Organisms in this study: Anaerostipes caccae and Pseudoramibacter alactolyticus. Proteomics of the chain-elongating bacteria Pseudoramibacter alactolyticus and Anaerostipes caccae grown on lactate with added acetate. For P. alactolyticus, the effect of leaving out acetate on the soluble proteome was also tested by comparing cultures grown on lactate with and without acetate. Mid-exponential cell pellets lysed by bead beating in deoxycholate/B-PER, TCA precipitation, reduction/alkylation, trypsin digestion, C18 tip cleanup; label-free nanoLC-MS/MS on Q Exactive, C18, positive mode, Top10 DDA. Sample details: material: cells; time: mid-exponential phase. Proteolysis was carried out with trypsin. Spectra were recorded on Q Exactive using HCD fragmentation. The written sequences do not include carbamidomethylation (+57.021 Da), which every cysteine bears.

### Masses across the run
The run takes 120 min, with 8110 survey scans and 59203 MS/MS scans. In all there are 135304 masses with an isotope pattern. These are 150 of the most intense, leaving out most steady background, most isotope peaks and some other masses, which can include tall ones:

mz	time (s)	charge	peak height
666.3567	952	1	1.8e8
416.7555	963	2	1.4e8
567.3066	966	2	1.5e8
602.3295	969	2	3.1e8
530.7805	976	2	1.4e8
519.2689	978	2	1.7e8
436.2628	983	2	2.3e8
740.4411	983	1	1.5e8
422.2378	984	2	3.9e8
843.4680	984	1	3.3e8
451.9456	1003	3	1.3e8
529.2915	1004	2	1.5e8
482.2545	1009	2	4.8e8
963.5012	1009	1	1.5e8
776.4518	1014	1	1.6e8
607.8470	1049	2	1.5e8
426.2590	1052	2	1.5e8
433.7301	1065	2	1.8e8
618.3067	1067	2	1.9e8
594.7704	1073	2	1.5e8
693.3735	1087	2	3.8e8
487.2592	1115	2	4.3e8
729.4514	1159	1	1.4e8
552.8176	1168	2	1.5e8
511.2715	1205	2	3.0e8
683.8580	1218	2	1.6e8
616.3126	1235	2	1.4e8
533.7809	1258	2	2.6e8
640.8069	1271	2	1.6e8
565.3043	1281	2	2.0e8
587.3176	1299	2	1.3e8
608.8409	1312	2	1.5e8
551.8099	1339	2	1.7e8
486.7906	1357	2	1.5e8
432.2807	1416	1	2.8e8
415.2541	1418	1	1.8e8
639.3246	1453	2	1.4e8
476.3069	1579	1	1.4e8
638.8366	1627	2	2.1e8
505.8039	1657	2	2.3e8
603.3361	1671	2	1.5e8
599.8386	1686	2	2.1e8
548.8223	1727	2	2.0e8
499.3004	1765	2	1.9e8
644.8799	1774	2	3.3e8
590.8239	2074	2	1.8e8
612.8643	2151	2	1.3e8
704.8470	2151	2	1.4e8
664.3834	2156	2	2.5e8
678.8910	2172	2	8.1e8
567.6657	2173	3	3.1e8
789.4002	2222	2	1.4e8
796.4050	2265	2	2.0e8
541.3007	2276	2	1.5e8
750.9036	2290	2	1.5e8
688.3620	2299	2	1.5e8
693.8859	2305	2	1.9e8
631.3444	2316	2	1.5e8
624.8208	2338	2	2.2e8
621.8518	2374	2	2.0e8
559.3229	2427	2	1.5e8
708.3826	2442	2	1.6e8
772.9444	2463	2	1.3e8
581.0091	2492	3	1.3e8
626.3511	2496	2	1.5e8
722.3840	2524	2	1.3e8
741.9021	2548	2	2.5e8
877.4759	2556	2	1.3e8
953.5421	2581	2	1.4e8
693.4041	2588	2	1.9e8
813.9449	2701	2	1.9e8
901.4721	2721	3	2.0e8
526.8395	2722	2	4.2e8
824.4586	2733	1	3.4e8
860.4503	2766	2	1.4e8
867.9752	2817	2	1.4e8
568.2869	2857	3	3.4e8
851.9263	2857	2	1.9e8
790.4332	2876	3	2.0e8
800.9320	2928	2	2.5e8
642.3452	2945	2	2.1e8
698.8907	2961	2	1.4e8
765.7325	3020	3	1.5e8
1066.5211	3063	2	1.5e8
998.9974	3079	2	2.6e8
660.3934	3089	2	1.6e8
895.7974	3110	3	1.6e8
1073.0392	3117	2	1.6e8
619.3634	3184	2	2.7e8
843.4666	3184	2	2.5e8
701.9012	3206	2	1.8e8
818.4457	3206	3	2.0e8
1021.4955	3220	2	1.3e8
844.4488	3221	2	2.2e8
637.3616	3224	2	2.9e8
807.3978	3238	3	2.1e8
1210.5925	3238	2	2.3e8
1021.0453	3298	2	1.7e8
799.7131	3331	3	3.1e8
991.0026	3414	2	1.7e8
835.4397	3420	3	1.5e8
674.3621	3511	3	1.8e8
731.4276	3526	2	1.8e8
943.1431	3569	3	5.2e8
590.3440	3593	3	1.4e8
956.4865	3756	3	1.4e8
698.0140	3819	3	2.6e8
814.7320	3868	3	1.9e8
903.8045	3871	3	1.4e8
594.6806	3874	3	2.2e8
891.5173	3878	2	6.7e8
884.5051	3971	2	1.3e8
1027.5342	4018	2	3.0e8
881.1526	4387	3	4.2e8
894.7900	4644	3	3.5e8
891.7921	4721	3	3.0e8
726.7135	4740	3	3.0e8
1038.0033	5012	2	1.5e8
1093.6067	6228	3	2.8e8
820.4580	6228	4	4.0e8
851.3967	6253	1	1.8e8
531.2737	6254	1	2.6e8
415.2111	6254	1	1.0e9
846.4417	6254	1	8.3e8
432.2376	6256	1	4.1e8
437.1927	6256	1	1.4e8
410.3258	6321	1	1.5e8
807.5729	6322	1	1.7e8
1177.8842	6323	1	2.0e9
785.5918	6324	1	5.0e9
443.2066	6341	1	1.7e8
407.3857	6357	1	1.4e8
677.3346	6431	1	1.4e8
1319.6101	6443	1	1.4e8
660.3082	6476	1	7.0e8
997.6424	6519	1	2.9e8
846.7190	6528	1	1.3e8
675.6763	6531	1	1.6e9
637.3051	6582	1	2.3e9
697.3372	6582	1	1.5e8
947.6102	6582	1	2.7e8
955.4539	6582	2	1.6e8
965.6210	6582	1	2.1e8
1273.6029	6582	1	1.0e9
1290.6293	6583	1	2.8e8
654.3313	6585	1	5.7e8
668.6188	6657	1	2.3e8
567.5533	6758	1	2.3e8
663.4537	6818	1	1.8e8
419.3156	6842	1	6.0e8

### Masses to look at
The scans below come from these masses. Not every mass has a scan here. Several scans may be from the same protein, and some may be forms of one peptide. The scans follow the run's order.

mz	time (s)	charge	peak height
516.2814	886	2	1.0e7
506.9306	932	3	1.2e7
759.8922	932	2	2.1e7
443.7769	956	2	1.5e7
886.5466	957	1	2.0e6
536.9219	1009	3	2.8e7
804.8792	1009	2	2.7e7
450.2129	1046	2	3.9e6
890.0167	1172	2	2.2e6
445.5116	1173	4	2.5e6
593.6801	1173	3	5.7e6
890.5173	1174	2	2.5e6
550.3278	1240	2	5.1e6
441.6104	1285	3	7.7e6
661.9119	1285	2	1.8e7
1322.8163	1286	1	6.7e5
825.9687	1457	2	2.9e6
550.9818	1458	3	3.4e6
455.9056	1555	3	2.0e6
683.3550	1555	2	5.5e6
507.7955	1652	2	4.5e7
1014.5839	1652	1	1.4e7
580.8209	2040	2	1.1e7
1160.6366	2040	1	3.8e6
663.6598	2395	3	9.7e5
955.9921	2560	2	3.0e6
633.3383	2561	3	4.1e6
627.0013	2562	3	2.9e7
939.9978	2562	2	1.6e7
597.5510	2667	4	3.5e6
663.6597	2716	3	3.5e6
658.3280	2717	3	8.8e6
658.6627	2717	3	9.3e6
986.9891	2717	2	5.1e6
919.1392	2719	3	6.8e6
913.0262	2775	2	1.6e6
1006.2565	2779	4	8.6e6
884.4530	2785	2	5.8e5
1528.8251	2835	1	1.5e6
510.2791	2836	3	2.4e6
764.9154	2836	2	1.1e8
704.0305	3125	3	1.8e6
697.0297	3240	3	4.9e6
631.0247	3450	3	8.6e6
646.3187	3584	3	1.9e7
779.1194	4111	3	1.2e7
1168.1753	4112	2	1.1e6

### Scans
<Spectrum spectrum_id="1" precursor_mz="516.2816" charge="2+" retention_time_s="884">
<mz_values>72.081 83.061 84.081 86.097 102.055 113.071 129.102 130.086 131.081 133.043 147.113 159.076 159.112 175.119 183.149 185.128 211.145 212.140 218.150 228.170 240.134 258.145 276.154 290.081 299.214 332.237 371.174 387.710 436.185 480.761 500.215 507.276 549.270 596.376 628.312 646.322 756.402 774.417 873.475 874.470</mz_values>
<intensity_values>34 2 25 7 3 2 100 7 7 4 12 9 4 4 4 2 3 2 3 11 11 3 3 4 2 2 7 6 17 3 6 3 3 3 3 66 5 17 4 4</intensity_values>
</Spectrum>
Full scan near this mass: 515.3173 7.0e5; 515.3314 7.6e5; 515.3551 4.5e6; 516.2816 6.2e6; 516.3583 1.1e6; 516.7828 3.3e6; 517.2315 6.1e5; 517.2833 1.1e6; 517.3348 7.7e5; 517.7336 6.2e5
Best candidate: ASVKPICEK [confident]
Marked peaks:
m/z 147.113: y1
m/z 276.154: y2
m/z 436.185: y3
m/z 549.270: y4
m/z 646.322: y5
m/z 774.417: y6
m/z 387.710: y6^2+
m/z 480.761: y8^2+
m/z 159.076: b2
m/z 258.145: b3
m/z 596.376: b6
m/z 756.402: b7
m/z 129.102: y1-H2O
m/z 130.086: y1-NH3
m/z 628.312: y5-H2O
m/z 240.134: b3-H2O
m/z 131.081: a2
m/z 507.276: precursor-H2O^2+
m/z 183.149: int PI-CO
m/z 211.145: int PI
m/z 228.170: int VK
m/z 290.081: int CE
m/z 371.174: int PIC
m/z 500.215: int PICE
m/z 72.081: imm(V)
m/z 84.081: imm(K-NH3)
m/z 86.097: imm(L/I)
m/z 102.055: imm(E)
m/z 133.043: imm(C(cam))

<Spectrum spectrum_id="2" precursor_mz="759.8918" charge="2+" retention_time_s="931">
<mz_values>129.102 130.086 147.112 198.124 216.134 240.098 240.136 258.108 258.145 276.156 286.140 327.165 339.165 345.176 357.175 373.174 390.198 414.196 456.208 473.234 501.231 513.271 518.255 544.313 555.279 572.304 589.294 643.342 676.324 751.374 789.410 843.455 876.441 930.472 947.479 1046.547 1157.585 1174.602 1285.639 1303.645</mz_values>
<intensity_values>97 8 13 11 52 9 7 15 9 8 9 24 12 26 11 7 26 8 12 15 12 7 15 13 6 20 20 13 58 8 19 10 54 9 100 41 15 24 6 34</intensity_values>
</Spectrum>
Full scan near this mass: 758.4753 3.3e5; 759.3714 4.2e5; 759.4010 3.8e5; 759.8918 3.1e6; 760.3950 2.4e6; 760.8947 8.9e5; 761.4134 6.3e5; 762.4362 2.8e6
Best candidate: SKEQVASISAQNEK [confident]
Marked peaks:
m/z 147.112: y1
m/z 276.156: y2
m/z 390.198: y3
m/z 518.255: y4
m/z 589.294: y5
m/z 676.324: y6
m/z 789.410: y7
m/z 876.441: y8
m/z 947.479: y9
m/z 1046.547: y10
m/z 1174.602: y11
m/z 1303.645: y12
m/z 216.134: b2
m/z 345.176: b3
m/z 473.234: b4
m/z 572.304: b5
m/z 643.342: b6
m/z 843.455: b8
m/z 129.102: y1-H2O
m/z 130.086: y1-NH3
m/z 258.145: y2-H2O
m/z 373.174: y3-NH3
m/z 501.231: y4-NH3
m/z 1157.585: y11-NH3
m/z 1285.639: y12-H2O
m/z 198.124: b2-H2O
m/z 327.165: b3-H2O
m/z 456.208: b4-NH3
m/z 555.279: b5-NH3
m/z 357.175: b7-NH3^2+
m/z 544.313: a5
m/z 751.374: precursor-NH3^2+
m/z 240.098: int EQ-H2O
m/z 258.108: int EQ

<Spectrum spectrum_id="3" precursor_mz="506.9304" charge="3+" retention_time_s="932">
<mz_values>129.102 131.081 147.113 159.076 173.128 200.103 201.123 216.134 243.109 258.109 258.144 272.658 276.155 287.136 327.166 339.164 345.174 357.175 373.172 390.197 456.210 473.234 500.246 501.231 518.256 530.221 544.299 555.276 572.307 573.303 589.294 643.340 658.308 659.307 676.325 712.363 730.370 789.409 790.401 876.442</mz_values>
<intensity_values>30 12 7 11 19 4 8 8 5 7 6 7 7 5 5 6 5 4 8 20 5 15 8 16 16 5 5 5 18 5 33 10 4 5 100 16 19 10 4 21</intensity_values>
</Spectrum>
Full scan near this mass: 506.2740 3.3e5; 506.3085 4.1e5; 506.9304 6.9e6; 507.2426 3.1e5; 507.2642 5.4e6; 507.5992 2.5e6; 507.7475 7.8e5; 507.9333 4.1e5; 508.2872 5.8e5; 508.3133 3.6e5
Same neutral mass as scan 2, in a different charge state and at about the same time. Shared peaks include that scan's y1, y2, y3, y4, y5, y6, y7 and y8.
Best candidate: SKEQVASISAQNEK [confident]
Marked peaks:
m/z 147.113: y1
m/z 276.155: y2
m/z 390.197: y3
m/z 518.256: y4
m/z 589.294: y5
m/z 676.325: y6
m/z 789.409: y7
m/z 876.442: y8
m/z 216.134: b2
m/z 345.174: b3
m/z 473.234: b4
m/z 572.307: b5
m/z 643.340: b6
m/z 730.370: b7
m/z 129.102: y1-H2O
m/z 258.144: y2-H2O
m/z 373.172: y3-NH3
m/z 500.246: y4-H2O
m/z 501.231: y4-NH3
m/z 658.308: y6-H2O
m/z 327.166: b3-H2O
m/z 456.210: b4-NH3
m/z 555.276: b5-NH3
m/z 712.363: b7-H2O
m/z 357.175: b7-NH3^2+
m/z 131.081: int AS-CO
m/z 159.076: int AS
m/z 173.128: int SI-CO
m/z 200.103: int AQ
m/z 201.123: int SI
m/z 243.109: int QN
m/z 258.109: int EQ
m/z 287.136: int SAQ

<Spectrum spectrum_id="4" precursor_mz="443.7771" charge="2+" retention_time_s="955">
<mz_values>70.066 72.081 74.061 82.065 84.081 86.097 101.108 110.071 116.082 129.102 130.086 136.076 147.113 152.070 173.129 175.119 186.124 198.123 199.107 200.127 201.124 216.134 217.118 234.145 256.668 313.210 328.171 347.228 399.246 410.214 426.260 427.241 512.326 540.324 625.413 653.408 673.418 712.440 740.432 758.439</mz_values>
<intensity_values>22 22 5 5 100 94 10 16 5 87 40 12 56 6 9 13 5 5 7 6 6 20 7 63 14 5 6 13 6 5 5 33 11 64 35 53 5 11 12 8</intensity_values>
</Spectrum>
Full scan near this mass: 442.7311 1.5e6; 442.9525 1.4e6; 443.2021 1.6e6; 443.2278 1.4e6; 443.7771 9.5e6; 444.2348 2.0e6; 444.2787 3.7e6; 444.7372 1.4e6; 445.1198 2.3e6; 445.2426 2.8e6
Best candidate: GRNVLLSK [confident]
Marked peaks:
m/z 147.113: y1
m/z 234.145: y2
m/z 347.228: y3
m/z 673.418: y6
m/z 328.171: b3
m/z 427.241: b4
m/z 540.324: b5
m/z 653.408: b6
m/z 129.102: y1-H2O
m/z 130.086: y1-NH3
m/z 216.134: y2-H2O
m/z 217.118: y2-NH3
m/z 410.214: b4-NH3
m/z 399.246: a4
m/z 512.326: a5
m/z 625.413: a6
m/z 173.129: int LS-CO
m/z 201.124: int LS
m/z 72.081: imm(V)
m/z 84.081: imm(K-NH3)
m/z 86.097: imm(L/I)
m/z 101.108: imm(K)

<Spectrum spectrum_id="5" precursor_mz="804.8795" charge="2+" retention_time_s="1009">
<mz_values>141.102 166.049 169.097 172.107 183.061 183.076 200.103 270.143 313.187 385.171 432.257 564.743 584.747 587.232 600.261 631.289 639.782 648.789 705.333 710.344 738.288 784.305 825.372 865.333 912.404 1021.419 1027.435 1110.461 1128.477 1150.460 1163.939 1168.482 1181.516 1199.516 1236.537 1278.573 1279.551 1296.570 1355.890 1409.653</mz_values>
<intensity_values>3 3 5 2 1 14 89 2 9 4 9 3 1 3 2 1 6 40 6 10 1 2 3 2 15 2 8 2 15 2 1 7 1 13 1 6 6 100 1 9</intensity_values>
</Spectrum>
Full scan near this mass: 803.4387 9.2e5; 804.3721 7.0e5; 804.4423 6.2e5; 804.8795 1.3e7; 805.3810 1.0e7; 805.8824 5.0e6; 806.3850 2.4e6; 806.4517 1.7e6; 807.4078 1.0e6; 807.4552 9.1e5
Best candidate: AQIPATDSDYDREK [confident]
Marked peaks:
m/z 432.257: y3
m/z 710.344: y5
m/z 825.372: y6
m/z 912.404: y7
m/z 1027.435: y8
m/z 1128.477: y9
m/z 564.743: y9^2+
m/z 1199.516: y10
m/z 600.261: y10^2+
m/z 1296.570: y11
m/z 648.789: y11^2+
m/z 1409.653: y12
m/z 705.333: y12^2+
m/z 200.103: b2
m/z 313.187: b3
m/z 1110.461: y9-H2O
m/z 1181.516: y10-H2O
m/z 1279.551: y11-NH3
m/z 639.782: y11-H2O^2+
m/z 183.076: b2-NH3
m/z 172.107: a2
m/z 141.102: int PA-CO
m/z 169.097: int PA
m/z 270.143: int PAT
m/z 385.171: int PATD
m/z 587.232: int PATDSD

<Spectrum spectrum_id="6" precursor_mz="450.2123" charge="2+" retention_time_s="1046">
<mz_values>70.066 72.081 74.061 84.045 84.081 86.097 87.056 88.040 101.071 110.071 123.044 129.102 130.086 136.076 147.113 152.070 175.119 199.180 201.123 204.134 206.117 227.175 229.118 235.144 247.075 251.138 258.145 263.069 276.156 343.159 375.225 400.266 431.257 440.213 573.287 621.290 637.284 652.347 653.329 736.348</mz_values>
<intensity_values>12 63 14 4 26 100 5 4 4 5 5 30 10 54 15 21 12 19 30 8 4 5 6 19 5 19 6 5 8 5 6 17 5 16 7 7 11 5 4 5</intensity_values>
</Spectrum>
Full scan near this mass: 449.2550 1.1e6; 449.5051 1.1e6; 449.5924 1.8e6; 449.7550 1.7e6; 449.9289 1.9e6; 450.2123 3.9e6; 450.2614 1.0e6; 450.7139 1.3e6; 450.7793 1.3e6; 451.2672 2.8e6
Best candidate: YVDM[Oxidation]VEK [confident]
Marked peaks:
m/z 147.113: y1
m/z 276.156: y2
m/z 375.225: y3
m/z 637.284: y5
m/z 736.348: y6
m/z 129.102: y1-H2O
m/z 130.086: y1-NH3
m/z 258.145: y2-H2O
m/z 573.287: y5-CH4SO
m/z 235.144: a2
m/z 72.081: imm(V)
m/z 84.045: imm(E-H2O)
m/z 84.081: imm(K-NH3)
m/z 88.040: imm(D)
m/z 136.076: imm(Y)

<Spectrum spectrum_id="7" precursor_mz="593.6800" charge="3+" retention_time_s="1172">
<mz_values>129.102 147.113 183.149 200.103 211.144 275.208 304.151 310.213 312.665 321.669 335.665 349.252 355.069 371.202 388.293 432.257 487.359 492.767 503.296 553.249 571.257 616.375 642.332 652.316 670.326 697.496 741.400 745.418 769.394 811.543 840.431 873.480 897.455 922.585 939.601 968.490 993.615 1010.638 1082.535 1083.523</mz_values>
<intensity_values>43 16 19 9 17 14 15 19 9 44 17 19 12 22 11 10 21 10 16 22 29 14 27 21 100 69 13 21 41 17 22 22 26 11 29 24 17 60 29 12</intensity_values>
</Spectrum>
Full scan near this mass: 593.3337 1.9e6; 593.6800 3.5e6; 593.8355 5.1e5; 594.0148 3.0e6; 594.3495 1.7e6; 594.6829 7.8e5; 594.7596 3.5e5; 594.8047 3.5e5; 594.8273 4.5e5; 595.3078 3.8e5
Best candidate: EGNRNVVAGANPIVLKK [confident]
Marked peaks:
m/z 147.113: y1
m/z 275.208: y2
m/z 388.293: y3
m/z 487.359: y4
m/z 697.496: y6
m/z 349.252: y6^2+
m/z 811.543: y7
m/z 939.601: y9
m/z 1010.638: y10
m/z 571.257: b5
m/z 670.326: b6
m/z 335.665: b6^2+
m/z 769.394: b7
m/z 840.431: b8
m/z 897.455: b9
m/z 968.490: b10
m/z 1082.535: b11
m/z 129.102: y1-H2O
m/z 993.615: y10-NH3
m/z 553.249: b5-H2O
m/z 652.316: b6-H2O
m/z 642.332: a6
m/z 741.400: a7
m/z 183.149: int PI-CO
m/z 200.103: int AGA
m/z 211.144: int PI
m/z 310.213: int PIV

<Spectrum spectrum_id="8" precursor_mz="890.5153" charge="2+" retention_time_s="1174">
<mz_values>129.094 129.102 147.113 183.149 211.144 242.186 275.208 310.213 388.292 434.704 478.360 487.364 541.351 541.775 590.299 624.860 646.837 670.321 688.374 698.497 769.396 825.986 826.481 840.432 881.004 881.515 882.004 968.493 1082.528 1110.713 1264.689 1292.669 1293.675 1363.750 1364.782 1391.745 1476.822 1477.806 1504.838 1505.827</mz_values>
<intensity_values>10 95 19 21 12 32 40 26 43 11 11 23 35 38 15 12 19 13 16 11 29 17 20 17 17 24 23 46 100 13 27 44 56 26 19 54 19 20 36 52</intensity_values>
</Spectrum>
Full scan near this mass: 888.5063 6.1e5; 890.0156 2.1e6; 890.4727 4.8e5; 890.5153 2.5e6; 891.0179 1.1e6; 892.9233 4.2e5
Best candidate: EGNRNVVAGANPIVLKK at M+1 [confident]
Marked peaks:
m/z 147.113: y1
m/z 275.208: y2
m/z 388.292: y3
m/z 487.364: y4
m/z 670.321: b6
m/z 769.396: b7
m/z 840.432: b8
m/z 968.493: b10
m/z 1082.528: b11
m/z 541.775: b11^2+
m/z 590.299: b12^2+
m/z 1292.669: b13
m/z 646.837: b13^2+
m/z 1391.745: b14
m/z 1504.838: b15
m/z 129.102: y1-H2O
m/z 1363.750: a14
m/z 1476.822: a15
m/z 881.004: precursor-H2O^2+
m/z 881.515: precursor-NH3^2+
m/z 183.149: int PI-CO
m/z 211.144: int PI
m/z 242.186: int LK
m/z 310.213: int PIV
m/z 1293.675: b13 M+1

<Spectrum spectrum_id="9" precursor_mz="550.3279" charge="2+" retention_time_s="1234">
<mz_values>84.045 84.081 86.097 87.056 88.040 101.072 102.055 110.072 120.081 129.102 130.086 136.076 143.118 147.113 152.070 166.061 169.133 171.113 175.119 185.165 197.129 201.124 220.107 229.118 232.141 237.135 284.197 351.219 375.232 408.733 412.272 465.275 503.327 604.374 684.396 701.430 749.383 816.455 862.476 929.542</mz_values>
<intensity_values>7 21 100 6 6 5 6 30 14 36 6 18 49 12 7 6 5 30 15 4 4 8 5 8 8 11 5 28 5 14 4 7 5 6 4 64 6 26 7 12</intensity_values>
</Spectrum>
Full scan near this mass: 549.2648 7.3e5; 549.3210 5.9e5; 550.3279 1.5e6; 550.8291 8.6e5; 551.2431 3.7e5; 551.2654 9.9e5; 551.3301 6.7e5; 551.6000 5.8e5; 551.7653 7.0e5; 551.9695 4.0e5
Best candidate: GIIDPTKVTR [confident]
Marked peaks:
m/z 175.119: y1
m/z 375.232: y3
m/z 503.327: y4
m/z 604.374: y5
m/z 701.430: y6
m/z 351.219: y6^2+
m/z 816.455: y7
m/z 408.733: y7^2+
m/z 929.542: y8
m/z 465.275: y8^2+
m/z 171.113: b2
m/z 284.197: b3
m/z 684.396: y6-NH3
m/z 143.118: a2
m/z 201.124: int VT
m/z 229.118: int ID
m/z 84.081: imm(K-NH3)
m/z 86.097: imm(L/I)
m/z 88.040: imm(D)

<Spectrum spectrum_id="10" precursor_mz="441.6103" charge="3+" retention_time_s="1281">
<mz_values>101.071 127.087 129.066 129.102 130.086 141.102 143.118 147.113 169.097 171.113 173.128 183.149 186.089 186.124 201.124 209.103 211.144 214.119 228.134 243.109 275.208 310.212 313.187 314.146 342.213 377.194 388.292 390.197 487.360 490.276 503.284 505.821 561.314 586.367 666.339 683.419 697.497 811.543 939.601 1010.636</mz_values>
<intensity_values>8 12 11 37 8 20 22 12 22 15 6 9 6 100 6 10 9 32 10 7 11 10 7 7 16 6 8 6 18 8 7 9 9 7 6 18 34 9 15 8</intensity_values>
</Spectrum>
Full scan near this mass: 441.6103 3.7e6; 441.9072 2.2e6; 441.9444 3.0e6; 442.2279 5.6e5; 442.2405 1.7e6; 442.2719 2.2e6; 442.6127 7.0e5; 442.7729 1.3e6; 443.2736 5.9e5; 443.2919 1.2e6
Compared with scan 7, this peptide measures about 456.21 Da lighter. Recurring here: scan 7's y1, y2, y3, y4, y6, y7, y9 and y10. Moved by the same mass: that scan's b6 to 214.119 (b2 here), b7 to 313.187 (b3 here).
Best candidate: NVVAGANPIVLKK [confident]
Marked peaks:
m/z 147.113: y1
m/z 275.208: y2
m/z 388.292: y3
m/z 487.360: y4
m/z 697.497: y6
m/z 811.543: y7
m/z 939.601: y9
m/z 1010.636: y10
m/z 505.821: y10^2+
m/z 214.119: b2
m/z 313.187: b3
m/z 129.102: y1-H2O
m/z 130.086: y1-NH3
m/z 186.124: a2
m/z 101.071: int AG-CO
m/z 129.066: int AG
m/z 143.118: int VA-CO
m/z 171.113: int VA
m/z 183.149: int PI-CO
m/z 186.089: int AN
m/z 211.144: int PI
m/z 228.134: int VAG
m/z 243.109: int GAN
m/z 310.212: int PIV
m/z 314.146: int AGAN

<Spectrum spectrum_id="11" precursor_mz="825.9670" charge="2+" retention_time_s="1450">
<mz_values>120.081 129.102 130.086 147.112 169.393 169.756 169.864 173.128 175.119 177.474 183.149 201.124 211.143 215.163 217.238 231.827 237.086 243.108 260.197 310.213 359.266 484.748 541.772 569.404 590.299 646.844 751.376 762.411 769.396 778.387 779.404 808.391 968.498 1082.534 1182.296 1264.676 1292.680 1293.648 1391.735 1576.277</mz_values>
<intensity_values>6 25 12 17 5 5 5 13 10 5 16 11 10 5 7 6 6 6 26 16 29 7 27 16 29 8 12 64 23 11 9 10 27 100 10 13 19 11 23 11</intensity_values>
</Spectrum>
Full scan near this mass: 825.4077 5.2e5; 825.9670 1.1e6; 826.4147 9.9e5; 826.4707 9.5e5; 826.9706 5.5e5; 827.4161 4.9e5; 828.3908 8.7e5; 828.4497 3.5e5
Relative to scan 7, the neutral mass is about 128.10 Da lighter. The peaks in common include scan 7's b7, b10, b11 and y1. Shifted by that mass: that scan's y3 to 260.197 (y2 here), y4 to 359.266 (y3 here), y6 to 569.404 (y5 here).
Best candidate: EGNRNVVAGANPIVLK [fairly confident]
Marked peaks:
m/z 147.112: y1
m/z 260.197: y2
m/z 359.266: y3
m/z 569.404: y5
m/z 769.396: b7
m/z 968.498: b10
m/z 484.748: b10^2+
m/z 1082.534: b11
m/z 541.772: b11^2+
m/z 590.299: b12^2+
m/z 1292.680: b13
m/z 646.844: b13^2+
m/z 1391.735: b14
m/z 129.102: y1-H2O
m/z 130.086: y1-NH3
m/z 751.376: b7-H2O
m/z 1264.676: a13
m/z 183.149: int PI-CO
m/z 211.143: int PI
m/z 243.108: int GAN
m/z 310.213: int PIV

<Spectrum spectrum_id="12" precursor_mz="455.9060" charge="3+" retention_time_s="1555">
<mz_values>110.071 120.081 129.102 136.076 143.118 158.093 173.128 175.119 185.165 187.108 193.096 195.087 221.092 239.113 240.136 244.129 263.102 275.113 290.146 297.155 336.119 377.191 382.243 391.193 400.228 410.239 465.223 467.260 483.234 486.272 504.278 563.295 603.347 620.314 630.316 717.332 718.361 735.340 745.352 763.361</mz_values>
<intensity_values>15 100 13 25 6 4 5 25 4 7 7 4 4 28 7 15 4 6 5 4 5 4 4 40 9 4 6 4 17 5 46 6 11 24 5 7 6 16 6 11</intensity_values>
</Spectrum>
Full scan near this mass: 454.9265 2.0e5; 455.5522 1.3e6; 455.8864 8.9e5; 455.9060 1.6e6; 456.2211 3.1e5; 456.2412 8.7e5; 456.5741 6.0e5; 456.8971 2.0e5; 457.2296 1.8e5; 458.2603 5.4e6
Best candidate: EKGIGYDVLTDR [confident]
Marked peaks:
m/z 175.119: y1
m/z 290.146: y2
m/z 391.193: y3
m/z 504.278: y4
m/z 603.347: y5
m/z 763.361: b7
m/z 158.093: y1-NH3
m/z 486.272: y4-H2O
m/z 244.129: y4-NH3^2+
m/z 240.136: b2-H2O
m/z 297.155: b3-H2O
m/z 410.239: b4-H2O
m/z 467.260: b5-H2O
m/z 745.352: b7-H2O
m/z 193.096: int GY-CO
m/z 221.092: int GY
m/z 336.119: int GYD
m/z 136.076: imm(Y)

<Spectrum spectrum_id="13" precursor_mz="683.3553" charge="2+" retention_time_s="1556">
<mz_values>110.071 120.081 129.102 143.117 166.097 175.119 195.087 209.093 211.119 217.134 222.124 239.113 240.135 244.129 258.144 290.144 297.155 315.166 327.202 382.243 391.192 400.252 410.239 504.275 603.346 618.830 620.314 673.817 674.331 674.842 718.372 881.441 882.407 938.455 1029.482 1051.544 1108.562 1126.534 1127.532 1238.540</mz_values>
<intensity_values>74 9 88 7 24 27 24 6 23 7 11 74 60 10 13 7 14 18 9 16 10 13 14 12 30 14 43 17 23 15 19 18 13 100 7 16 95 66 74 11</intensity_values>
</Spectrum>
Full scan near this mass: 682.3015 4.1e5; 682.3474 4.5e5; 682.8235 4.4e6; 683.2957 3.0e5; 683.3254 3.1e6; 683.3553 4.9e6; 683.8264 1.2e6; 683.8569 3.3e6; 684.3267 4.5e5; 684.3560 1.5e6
Same neutral mass as scan 12, in a different charge state and at about the same time. Recurring here: scan 12's y1, y2, y3, y4 and y5.
Best candidate: EKGIGYDVLTDR [confident]
Marked peaks:
m/z 175.119: y1
m/z 290.144: y2
m/z 391.192: y3
m/z 504.275: y4
m/z 603.346: y5
m/z 718.372: y6
m/z 881.441: y7
m/z 938.455: y8
m/z 1051.544: y9
m/z 1108.562: y10
m/z 618.830: y11^2+
m/z 258.144: b2
m/z 315.166: b3
m/z 240.135: b2-H2O
m/z 297.155: b3-H2O
m/z 410.239: b4-H2O
m/z 674.842: precursor-NH3^2+

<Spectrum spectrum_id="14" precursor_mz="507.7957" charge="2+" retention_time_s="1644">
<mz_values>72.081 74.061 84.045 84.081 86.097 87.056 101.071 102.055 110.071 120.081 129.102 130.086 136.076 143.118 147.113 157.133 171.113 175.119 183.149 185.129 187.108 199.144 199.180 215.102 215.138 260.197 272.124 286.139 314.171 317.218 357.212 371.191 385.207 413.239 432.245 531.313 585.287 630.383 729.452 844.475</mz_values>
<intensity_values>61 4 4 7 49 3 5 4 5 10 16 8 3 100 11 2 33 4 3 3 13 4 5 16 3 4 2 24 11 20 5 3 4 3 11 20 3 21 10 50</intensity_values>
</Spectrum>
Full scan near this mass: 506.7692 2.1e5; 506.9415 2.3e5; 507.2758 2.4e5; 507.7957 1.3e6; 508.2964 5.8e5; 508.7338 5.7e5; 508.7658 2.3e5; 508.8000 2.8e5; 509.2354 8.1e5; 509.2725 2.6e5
Best candidate: AVDVVVDGLK [confident]
Marked peaks:
m/z 147.113: y1
m/z 260.197: y2
m/z 317.218: y3
m/z 432.245: y4
m/z 531.313: y5
m/z 630.383: y6
m/z 729.452: y7
m/z 844.475: y8
m/z 171.113: b2
m/z 286.139: b3
m/z 385.207: b4
m/z 129.102: y1-H2O
m/z 130.086: y1-NH3
m/z 143.118: a2
m/z 357.212: a4
m/z 187.108: int VD-CO
m/z 199.144: int VV
m/z 215.102: int VD
m/z 272.124: int VDG
m/z 314.171: int VDV
m/z 371.191: int VVDG
m/z 413.239: int VDVV
m/z 72.081: imm(V)
m/z 84.081: imm(K-NH3)
m/z 86.097: imm(L/I)

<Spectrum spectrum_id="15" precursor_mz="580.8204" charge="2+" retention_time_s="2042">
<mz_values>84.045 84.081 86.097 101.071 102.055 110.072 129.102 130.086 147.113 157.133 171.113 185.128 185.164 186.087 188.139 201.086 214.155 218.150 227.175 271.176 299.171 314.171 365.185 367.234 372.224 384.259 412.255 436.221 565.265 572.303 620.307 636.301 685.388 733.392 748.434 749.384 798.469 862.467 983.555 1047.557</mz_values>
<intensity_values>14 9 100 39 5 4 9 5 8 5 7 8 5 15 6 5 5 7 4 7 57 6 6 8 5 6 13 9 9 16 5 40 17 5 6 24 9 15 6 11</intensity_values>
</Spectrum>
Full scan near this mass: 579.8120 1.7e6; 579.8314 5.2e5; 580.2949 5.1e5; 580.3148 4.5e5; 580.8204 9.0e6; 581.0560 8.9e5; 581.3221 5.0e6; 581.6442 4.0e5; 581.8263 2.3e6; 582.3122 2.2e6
Best candidate: IGQLIAEAM[Oxidation]AK [confident]
Marked peaks:
m/z 147.113: y1
m/z 218.150: y2
m/z 365.185: y3
m/z 436.221: y4
m/z 565.265: y5
m/z 636.301: y6
m/z 749.384: y7
m/z 862.467: y8
m/z 1047.557: y10
m/z 171.113: b2
m/z 299.171: b3
m/z 412.255: b4
m/z 129.102: y1-H2O
m/z 130.086: y1-NH3
m/z 372.224: y4-CH4SO
m/z 685.388: y7-CH4SO
m/z 798.469: y8-CH4SO
m/z 983.555: y10-CH4SO
m/z 271.176: a3
m/z 384.259: a4
m/z 572.303: precursor-NH3^2+
m/z 157.133: int IA-CO
m/z 185.128: int IA
m/z 186.087: int GQ
m/z 201.086: int AE
m/z 227.175: int LI
m/z 314.171: int IAE
m/z 84.045: imm(E-H2O)
m/z 84.081: imm(K-NH3)
m/z 86.097: imm(L/I)
m/z 101.071: imm(Q)
m/z 102.055: imm(E)

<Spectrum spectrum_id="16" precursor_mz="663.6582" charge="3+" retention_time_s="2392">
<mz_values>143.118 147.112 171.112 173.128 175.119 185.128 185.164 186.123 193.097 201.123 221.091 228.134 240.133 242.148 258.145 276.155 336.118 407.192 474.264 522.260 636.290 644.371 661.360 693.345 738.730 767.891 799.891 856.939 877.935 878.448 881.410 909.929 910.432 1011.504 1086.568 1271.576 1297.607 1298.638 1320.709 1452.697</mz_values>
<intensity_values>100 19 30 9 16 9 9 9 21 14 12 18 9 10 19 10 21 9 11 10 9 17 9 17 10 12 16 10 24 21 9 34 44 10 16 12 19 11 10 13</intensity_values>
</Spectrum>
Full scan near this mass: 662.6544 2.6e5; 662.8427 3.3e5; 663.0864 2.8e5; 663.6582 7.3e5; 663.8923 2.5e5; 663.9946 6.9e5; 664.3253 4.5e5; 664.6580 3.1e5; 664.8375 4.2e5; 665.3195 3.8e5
Best candidate: GIGYDVLTDRYVDM[Oxidation]VEK [fairly confident]
Marked peaks:
m/z 147.112: y1
m/z 276.155: y2
m/z 522.260: y4
m/z 1271.576: y10
m/z 636.290: y10^2+
m/z 799.891: y13^2+
m/z 881.410: y14^2+
m/z 909.929: y15^2+
m/z 171.112: b2
m/z 228.134: b3
m/z 258.145: y2-H2O
m/z 767.891: y13-CH4SO^2+
m/z 877.935: y15-CH4SO^2+
m/z 143.118: a2
m/z 193.097: int GY-CO
m/z 221.091: int GY
m/z 336.118: int GYD
m/z 910.432: y15^2+ M+1

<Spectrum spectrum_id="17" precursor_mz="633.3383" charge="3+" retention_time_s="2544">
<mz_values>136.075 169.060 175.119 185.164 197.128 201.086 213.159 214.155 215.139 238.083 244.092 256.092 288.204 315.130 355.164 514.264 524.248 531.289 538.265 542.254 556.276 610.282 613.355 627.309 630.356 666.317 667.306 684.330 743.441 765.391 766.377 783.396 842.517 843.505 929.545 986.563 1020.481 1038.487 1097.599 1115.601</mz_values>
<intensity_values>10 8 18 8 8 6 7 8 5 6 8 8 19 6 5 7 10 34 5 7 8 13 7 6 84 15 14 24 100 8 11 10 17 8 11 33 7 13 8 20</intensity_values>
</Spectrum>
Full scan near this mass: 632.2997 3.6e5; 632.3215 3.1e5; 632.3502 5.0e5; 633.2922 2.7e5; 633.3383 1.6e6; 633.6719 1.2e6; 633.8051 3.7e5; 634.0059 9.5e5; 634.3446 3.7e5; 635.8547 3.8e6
Best candidate: QIAENAGVEGSVIVNELR [confident]
Marked peaks:
m/z 175.119: y1
m/z 288.204: y2
m/z 531.289: y4
m/z 630.356: y5
m/z 743.441: y6
m/z 842.517: y7
m/z 929.545: y8
m/z 986.563: y9
m/z 1115.601: y10
m/z 556.276: b5
m/z 627.309: b6
m/z 684.330: b7
m/z 783.396: b8
m/z 514.264: y4-NH3
m/z 1097.599: y10-H2O
m/z 538.265: b5-H2O
m/z 610.282: b6-NH3
m/z 666.317: b7-H2O
m/z 667.306: b7-NH3
m/z 765.391: b8-H2O
m/z 766.377: b8-NH3
m/z 1038.487: b11-H2O
m/z 214.155: a2
m/z 185.164: int VI-CO
m/z 201.086: int AE
m/z 213.159: int VI
m/z 244.092: int EN
m/z 315.130: int AEN

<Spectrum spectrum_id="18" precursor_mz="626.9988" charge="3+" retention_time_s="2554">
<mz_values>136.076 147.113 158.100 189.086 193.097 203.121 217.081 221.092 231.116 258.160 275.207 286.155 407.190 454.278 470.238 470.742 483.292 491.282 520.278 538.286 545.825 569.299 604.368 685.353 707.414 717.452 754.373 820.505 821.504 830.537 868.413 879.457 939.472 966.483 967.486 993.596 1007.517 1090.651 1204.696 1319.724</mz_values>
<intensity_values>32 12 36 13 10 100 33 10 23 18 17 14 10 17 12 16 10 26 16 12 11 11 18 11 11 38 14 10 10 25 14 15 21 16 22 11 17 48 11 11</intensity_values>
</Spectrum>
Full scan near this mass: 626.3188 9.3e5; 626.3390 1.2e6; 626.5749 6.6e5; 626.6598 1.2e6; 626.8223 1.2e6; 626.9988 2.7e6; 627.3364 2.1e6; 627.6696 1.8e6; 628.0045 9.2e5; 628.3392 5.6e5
Best candidate: MVSELDNPYILITDKK [confident]
Marked peaks:
m/z 147.113: y1
m/z 275.207: y2
m/z 491.282: y4
m/z 604.368: y5
m/z 717.452: y6
m/z 830.537: y7
m/z 993.596: y8
m/z 1090.651: y9
m/z 545.825: y9^2+
m/z 1204.696: y10
m/z 1319.724: y11
m/z 231.116: b2
m/z 203.121: a2
m/z 189.086: int SE-CO
m/z 217.081: int SE
m/z 136.076: imm(Y)

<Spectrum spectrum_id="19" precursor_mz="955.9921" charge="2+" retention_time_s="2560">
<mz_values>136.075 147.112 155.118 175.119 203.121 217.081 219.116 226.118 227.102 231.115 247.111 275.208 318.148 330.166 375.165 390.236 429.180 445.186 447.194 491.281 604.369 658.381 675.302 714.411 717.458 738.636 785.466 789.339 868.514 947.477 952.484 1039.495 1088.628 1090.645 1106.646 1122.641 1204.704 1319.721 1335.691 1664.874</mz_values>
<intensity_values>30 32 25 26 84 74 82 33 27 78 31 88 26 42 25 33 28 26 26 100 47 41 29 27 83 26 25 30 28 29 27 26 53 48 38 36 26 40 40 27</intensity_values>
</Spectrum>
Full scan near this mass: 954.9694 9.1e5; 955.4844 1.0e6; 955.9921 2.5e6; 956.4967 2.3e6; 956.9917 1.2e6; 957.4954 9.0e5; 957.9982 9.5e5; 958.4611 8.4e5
Best candidate: unknown

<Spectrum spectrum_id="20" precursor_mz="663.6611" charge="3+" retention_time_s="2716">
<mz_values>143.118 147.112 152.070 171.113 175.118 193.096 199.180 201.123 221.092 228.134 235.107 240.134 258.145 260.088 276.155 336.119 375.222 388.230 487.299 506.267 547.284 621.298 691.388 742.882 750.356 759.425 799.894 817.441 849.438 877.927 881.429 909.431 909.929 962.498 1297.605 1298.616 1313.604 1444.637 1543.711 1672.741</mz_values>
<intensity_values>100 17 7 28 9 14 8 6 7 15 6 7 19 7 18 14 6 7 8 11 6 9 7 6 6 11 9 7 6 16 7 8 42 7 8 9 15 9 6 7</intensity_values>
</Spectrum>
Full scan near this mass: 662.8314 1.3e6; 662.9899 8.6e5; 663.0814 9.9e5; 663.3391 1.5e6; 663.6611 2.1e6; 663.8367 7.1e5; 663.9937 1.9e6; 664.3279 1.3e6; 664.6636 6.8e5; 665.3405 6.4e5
Same precursor as scan 16, but 5 min later. The peaks in common include that scan's b2, b3, y1, y2, y13^2+, y14^2+ and y15^2+.
Best candidate: GIGYDVLTDRYVDM[Oxidation]VEK [fairly confident]
Marked peaks:
m/z 147.112: y1
m/z 276.155: y2
m/z 375.222: y3
m/z 799.894: y13^2+
m/z 881.429: y14^2+
m/z 909.929: y15^2+
m/z 171.113: b2
m/z 228.134: b3
m/z 258.145: y2-H2O
m/z 877.927: y15-CH4SO^2+
m/z 143.118: a2
m/z 193.096: int GY-CO
m/z 221.092: int GY
m/z 336.119: int GYD

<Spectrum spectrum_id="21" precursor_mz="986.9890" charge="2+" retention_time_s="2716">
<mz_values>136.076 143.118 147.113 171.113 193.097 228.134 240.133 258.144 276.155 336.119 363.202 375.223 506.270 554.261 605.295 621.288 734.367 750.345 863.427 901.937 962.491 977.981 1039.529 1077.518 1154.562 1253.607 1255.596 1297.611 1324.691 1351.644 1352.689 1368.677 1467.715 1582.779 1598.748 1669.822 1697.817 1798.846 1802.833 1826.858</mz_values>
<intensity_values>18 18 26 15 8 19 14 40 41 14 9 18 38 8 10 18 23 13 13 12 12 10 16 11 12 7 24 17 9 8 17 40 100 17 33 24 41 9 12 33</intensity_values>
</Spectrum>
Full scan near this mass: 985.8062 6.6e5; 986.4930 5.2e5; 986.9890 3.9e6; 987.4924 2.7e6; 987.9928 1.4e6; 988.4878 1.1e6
Relative to scan 16, the neutral mass is about 15.99 Da lighter. Shared peaks include that scan's b2, b3, y1 and y2. Moved by the same mass, divided by the ion's charge: that scan's y4 to 506.270, y10 to 1255.596, y15^2+ to 901.937.
Best candidate: GIGYDVLTDRYVDMVEK [confident]
Marked peaks:
m/z 147.113: y1
m/z 276.155: y2
m/z 375.223: y3
m/z 506.270: y4
m/z 621.288: y5
m/z 1039.529: y8
m/z 1154.562: y9
m/z 1255.596: y10
m/z 1368.677: y11
m/z 1582.779: y13
m/z 1802.833: y15
m/z 901.937: y15^2+
m/z 171.113: b2
m/z 228.134: b3
m/z 605.295: b6
m/z 1253.607: b11
m/z 1352.689: b12
m/z 1467.715: b13
m/z 734.367: b13^2+
m/z 1598.748: b14
m/z 1697.817: b15
m/z 1826.858: b16
m/z 258.144: y2-H2O
m/z 1351.644: y11-NH3
m/z 143.118: a2
m/z 1324.691: a12
m/z 1669.822: a15
m/z 977.981: precursor-H2O^2+
m/z 336.119: int GYD
m/z 136.076: imm(Y)

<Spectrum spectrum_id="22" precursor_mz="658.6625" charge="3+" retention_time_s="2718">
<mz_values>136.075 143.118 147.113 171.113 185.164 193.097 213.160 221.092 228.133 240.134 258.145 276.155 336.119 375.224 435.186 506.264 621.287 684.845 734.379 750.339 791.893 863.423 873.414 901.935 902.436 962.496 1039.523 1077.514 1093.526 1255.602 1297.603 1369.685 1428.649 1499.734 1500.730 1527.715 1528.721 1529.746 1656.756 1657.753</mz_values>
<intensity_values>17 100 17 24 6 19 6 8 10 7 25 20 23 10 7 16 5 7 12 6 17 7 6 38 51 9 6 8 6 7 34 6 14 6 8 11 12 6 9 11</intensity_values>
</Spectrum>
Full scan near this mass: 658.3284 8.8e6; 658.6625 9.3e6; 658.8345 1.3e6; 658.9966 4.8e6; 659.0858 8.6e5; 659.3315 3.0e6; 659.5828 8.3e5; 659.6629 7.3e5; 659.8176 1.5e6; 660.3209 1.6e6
Best candidate: GIGYDVLTDRYVDMVEK at M+1 [confident]
Marked peaks:
m/z 147.113: y1
m/z 276.155: y2
m/z 375.224: y3
m/z 506.264: y4
m/z 621.287: y5
m/z 1039.523: y8
m/z 1255.602: y10
m/z 684.845: y11^2+
m/z 734.379: y12^2+
m/z 791.893: y13^2+
m/z 901.935: y15^2+
m/z 171.113: b2
m/z 228.133: b3
m/z 258.145: y2-H2O
m/z 143.118: a2
m/z 185.164: int VL-CO
m/z 193.097: int GY-CO
m/z 213.160: int VL
m/z 221.092: int GY
m/z 336.119: int GYD
m/z 435.186: int GYDV
m/z 136.075: imm(Y)
m/z 902.436: y15^2+ M+1

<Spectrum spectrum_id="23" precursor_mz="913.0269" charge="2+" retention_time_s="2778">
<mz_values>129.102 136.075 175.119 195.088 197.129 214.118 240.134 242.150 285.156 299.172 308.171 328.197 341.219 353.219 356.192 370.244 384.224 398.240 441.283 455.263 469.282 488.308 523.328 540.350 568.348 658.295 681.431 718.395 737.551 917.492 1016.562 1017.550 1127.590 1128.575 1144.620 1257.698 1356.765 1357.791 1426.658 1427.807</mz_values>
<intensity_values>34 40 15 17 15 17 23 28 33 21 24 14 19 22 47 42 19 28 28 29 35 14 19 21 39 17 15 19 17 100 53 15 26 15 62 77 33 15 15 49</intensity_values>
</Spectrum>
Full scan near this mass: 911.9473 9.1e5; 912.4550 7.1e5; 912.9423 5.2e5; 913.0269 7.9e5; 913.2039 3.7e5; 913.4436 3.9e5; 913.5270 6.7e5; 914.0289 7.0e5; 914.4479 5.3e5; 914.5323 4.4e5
Best candidate: LAGGVAVIQVGAATEVELK [confident]
Marked peaks:
m/z 488.308: y4
m/z 718.395: y6
m/z 917.492: y9
m/z 1016.562: y10
m/z 1144.620: y11
m/z 1257.698: y12
m/z 1356.765: y13
m/z 1427.807: y14
m/z 242.150: b3
m/z 299.172: b4
m/z 398.240: b5
m/z 469.282: b6
m/z 568.348: b7
m/z 681.431: b8
m/z 129.102: y1-H2O
m/z 1127.590: y11-NH3
m/z 370.244: a5
m/z 441.283: a6
m/z 540.350: a7
m/z 214.118: int GGV
m/z 285.156: int QVG
m/z 341.219: int VIQ
m/z 356.192: int QVGA

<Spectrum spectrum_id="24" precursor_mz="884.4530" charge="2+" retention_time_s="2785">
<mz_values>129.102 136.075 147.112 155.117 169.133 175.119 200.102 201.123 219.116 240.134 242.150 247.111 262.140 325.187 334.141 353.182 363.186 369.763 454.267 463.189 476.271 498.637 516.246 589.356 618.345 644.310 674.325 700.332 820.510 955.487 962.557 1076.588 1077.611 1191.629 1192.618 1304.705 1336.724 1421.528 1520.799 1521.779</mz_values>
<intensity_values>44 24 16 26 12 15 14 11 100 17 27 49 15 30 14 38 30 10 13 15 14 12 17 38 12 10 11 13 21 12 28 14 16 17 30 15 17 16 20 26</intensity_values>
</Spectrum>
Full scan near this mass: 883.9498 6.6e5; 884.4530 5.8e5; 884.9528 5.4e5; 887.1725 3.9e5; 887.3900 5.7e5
Best candidate: M[Oxidation]VSELDNPYILITDK at M+1 [confident]
Marked peaks:
m/z 147.112: y1
m/z 262.140: y2
m/z 363.186: y3
m/z 476.271: y4
m/z 589.356: y5
m/z 962.557: y8
m/z 1076.588: y9
m/z 1191.629: y10
m/z 1304.705: y11
m/z 1520.799: y13
m/z 247.111: b2
m/z 334.141: b3
m/z 463.189: b4
m/z 129.102: y1-H2O
m/z 219.116: a2
m/z 136.075: imm(Y)

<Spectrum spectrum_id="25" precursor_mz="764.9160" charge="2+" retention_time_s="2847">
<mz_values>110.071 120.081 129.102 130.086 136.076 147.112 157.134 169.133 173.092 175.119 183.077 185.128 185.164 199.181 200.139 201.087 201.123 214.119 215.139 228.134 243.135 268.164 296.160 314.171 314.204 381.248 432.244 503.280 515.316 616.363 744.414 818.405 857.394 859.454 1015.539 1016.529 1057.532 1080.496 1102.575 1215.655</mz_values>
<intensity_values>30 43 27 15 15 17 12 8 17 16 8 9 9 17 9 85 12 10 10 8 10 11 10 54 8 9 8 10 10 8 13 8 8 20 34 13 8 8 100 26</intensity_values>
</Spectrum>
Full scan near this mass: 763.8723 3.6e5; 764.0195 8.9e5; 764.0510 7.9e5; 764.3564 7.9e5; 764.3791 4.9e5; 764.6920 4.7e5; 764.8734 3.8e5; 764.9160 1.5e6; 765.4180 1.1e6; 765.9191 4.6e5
Best candidate: EALISGVDQLADAVK [confident]
Marked peaks:
m/z 147.112: y1
m/z 432.244: y4
m/z 503.280: y5
m/z 616.363: y6
m/z 744.414: y7
m/z 859.454: y8
m/z 1015.539: y10
m/z 1102.575: y11
m/z 1215.655: y12
m/z 201.087: b2
m/z 314.171: b3
m/z 129.102: y1-H2O
m/z 130.086: y1-NH3
m/z 183.077: b2-H2O
m/z 296.160: b3-H2O
m/z 173.092: a2
m/z 157.134: int AL-CO
m/z 185.128: int AL
m/z 201.123: int IS
m/z 314.204: int LIS

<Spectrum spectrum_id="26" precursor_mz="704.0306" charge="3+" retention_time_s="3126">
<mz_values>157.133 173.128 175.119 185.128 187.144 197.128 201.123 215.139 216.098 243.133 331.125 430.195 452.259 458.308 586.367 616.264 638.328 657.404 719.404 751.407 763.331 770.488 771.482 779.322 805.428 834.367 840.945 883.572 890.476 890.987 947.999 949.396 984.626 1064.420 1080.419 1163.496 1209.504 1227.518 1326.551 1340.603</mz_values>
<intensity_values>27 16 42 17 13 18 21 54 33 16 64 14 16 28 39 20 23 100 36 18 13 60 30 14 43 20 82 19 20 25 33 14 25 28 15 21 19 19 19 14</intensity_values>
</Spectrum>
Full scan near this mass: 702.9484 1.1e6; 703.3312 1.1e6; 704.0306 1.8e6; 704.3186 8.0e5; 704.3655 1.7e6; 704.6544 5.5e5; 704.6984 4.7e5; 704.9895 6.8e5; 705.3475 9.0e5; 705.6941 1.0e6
Best candidate: TNDVAGDGTTTATLLAQAIVR and a sodium ion in place of a proton (+21.982 Da), position not fixed by the fragments [fairly confident]
Marked peaks:
m/z 175.119: y1
m/z 458.308: y4
m/z 586.367: y5
m/z 657.404: y6
m/z 770.488: y7
m/z 883.572: y8
m/z 984.626: y9
m/z 805.428: y16^2+
m/z 840.945: y17^2+
m/z 890.476: y18^2+
m/z 947.999: y19^2+
m/z 216.098: b2
m/z 331.125: b3
m/z 430.195: b4
m/z 1227.518: b13
m/z 1340.603: b14
m/z 1209.504: b13-H2O
m/z 157.133: int LA-CO
m/z 185.128: int LA
m/z 187.144: int TL-CO
m/z 197.128: int TL-H2O
m/z 215.139: int TL

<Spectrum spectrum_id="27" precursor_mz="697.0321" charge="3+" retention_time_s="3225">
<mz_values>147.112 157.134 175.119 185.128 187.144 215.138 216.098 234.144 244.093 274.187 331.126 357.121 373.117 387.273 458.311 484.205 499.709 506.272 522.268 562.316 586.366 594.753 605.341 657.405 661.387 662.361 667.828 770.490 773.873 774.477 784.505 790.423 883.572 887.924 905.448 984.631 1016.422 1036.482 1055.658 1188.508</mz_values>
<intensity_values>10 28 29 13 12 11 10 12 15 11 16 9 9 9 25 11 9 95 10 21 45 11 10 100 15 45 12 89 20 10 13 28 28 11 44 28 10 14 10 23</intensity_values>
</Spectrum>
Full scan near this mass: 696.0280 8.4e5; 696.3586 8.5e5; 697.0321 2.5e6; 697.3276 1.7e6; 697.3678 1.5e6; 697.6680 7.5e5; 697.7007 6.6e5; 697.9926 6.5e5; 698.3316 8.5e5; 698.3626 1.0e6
Best candidate: no peptide assigned

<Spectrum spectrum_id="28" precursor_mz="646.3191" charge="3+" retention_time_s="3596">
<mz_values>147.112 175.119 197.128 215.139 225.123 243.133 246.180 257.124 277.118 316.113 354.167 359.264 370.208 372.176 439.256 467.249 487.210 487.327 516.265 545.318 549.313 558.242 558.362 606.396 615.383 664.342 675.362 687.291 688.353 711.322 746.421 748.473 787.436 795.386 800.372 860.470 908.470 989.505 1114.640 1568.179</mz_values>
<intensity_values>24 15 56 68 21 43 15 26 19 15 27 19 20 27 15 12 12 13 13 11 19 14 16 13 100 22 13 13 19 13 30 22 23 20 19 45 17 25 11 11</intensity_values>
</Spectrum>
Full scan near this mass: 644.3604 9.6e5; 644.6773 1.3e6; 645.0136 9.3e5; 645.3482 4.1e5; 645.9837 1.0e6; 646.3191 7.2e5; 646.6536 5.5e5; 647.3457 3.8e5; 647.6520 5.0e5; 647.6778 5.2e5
Best candidate: EIELEDAFENMGAQIVK at M+1 [tentative] or EIELEDAFENMGAQLVK at M+1 [tentative]
These differ only by I and L, which have the same mass.
Marked peaks, assuming the first:
m/z 147.112: y1
m/z 246.180: y2
m/z 359.264: y3
m/z 487.327: y4
m/z 558.362: y5
m/z 615.383: y6
m/z 746.421: y7
m/z 860.470: y8
m/z 989.505: y9
m/z 243.133: b2
m/z 372.176: b3
m/z 800.372: b7
m/z 225.123: b2-H2O
m/z 354.167: b3-H2O
m/z 467.249: b4-H2O
m/z 711.322: b6-H2O
m/z 215.139: a2
m/z 257.124: int GAQ
m/z 277.118: int FE
m/z 316.113: int EDA
m/z 370.208: int GAQI

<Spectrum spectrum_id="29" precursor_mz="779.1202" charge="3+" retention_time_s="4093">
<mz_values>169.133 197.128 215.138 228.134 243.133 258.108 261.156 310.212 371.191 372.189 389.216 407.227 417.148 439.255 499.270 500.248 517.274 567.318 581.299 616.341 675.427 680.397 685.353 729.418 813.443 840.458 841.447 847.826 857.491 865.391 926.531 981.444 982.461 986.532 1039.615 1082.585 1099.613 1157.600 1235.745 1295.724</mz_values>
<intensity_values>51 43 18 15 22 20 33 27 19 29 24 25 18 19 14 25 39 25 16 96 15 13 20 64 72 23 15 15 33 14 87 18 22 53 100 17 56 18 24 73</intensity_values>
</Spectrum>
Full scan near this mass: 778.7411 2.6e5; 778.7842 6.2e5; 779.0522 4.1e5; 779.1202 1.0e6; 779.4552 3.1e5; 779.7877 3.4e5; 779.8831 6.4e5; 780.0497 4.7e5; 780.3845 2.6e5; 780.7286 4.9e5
Best candidate: KISNIQEILPVLEQIVQQGGK at M+1 [confident]
Marked peaks:
m/z 261.156: y3
m/z 389.216: y4
m/z 517.274: y5
m/z 616.341: y6
m/z 729.418: y7
m/z 857.491: y8
m/z 986.532: y9
m/z 1099.613: y10
m/z 1295.724: y12
m/z 813.443: b7
m/z 407.227: b7^2+
m/z 926.531: b8
m/z 1039.615: b9
m/z 1235.745: b11
m/z 372.189: y4-NH3
m/z 500.248: y5-NH3
m/z 840.458: y8-NH3
m/z 1082.585: y10-NH3
m/z 169.133: int PV-CO
m/z 197.128: int PV
m/z 215.138: int EI-CO
m/z 228.134: int NI
m/z 243.133: int EI
m/z 258.108: int QE
m/z 310.212: int LPV
m/z 371.191: int IQE
m/z 439.255: int PVLE
m/z 567.318: int PVLEQ
m/z 680.397: int PVLEQI

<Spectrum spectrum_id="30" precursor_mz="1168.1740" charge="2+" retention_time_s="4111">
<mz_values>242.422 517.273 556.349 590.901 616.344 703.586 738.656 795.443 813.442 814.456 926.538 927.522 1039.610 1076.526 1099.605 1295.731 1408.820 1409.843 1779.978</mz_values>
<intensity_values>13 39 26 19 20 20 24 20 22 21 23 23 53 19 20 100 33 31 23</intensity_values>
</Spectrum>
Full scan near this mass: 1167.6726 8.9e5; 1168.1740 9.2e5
Best candidate: KISNIQEILPVLEQIVQQGGK at M+1 [fairly confident]
Marked peaks:
m/z 517.273: y5
m/z 616.344: y6
m/z 1099.605: y10
m/z 1295.731: y12
m/z 1408.820: y13
m/z 556.349: b5
m/z 813.442: b7
m/z 926.538: b8
m/z 1039.610: b9
m/z 795.443: b7-H2O

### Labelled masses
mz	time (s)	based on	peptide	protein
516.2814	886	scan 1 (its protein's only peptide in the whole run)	ASVKPICEK	rpmJ (rests on one peptide)
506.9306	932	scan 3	SKEQVASISAQNEK	groL
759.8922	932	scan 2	SKEQVASISAQNEK	groL
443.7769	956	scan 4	GRNVLLSK	groL
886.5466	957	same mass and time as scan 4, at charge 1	GRNVLLSK	groL
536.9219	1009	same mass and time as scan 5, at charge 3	AQIPATDSDYDREK	groL
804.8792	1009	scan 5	AQIPATDSDYDREK	groL
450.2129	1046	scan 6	YVDM[Oxidation]VEK	groL
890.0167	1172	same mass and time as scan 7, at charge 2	EGNRNVVAGANPIVLKK	groL
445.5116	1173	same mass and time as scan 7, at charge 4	EGNRNVVAGANPIVLKK	groL
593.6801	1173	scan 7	EGNRNVVAGANPIVLKK	groL
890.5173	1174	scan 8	EGNRNVVAGANPIVLKK at M+1	groL
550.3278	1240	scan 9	GIIDPTKVTR	groL
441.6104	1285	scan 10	NVVAGANPIVLKK	groL
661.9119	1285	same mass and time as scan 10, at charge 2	NVVAGANPIVLKK	groL
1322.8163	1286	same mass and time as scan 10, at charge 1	NVVAGANPIVLKK	groL
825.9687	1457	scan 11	EGNRNVVAGANPIVLK	groL
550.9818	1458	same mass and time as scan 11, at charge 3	EGNRNVVAGANPIVLK	groL
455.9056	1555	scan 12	EKGIGYDVLTDR	groL
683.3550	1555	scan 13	EKGIGYDVLTDR	groL
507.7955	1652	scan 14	AVDVVVDGLK	groL
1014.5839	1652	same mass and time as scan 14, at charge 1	AVDVVVDGLK	groL
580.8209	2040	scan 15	IGQLIAEAM[Oxidation]AK	groL
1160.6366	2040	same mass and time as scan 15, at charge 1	IGQLIAEAM[Oxidation]AK	groL
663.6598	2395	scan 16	GIGYDVLTDRYVDM[Oxidation]VEK	groL
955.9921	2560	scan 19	unknown	-
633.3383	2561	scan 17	QIAENAGVEGSVIVNELR	groL
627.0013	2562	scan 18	MVSELDNPYILITDKK	groL
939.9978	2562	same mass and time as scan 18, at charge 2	MVSELDNPYILITDKK	groL
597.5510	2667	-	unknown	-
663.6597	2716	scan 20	GIGYDVLTDRYVDM[Oxidation]VEK	groL
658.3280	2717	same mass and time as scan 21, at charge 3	GIGYDVLTDRYVDMVEK	groL
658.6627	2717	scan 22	GIGYDVLTDRYVDMVEK at M+1	groL
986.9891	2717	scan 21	GIGYDVLTDRYVDMVEK	groL
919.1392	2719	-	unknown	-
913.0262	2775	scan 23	LAGGVAVIQVGAATEVELK	groL
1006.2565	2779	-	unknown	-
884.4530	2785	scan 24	M[Oxidation]VSELDNPYILITDK at M+1	groL
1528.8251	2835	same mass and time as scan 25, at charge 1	EALISGVDQLADAVK	groL
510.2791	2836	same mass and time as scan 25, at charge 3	EALISGVDQLADAVK	groL
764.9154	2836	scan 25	EALISGVDQLADAVK	groL
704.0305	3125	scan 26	TNDVAGDGTTTATLLAQAIVR and a sodium ion in place of a proton (+21.982 Da), position not fixed by the fragments	groL
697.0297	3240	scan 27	unknown	-
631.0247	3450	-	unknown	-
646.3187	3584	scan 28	EIELEDAFENMGAQIVK at M+1 (I or L uncertain)	groL
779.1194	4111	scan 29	KISNIQEILPVLEQIVQQGGK at M+1	groL
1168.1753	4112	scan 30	KISNIQEILPVLEQIVQQGGK at M+1	groL

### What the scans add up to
- Scans 2, 3, 4, 5, 6, 7, 8, 9, 10, 11, 12, 13, 14, 15, 16, 17, 18, 20, 21, 22, 23, 24, 25, 26, 28, 29 and 30: 20 peptides of Chaperonin GroEL (groL, E6MF26). These scans cover residues 13-27, 34-41, 58-74, 80-117, 122-131, 142-166, 209-244, 349-362, 370-388, 452-469 and 472-500 of its 542 residues.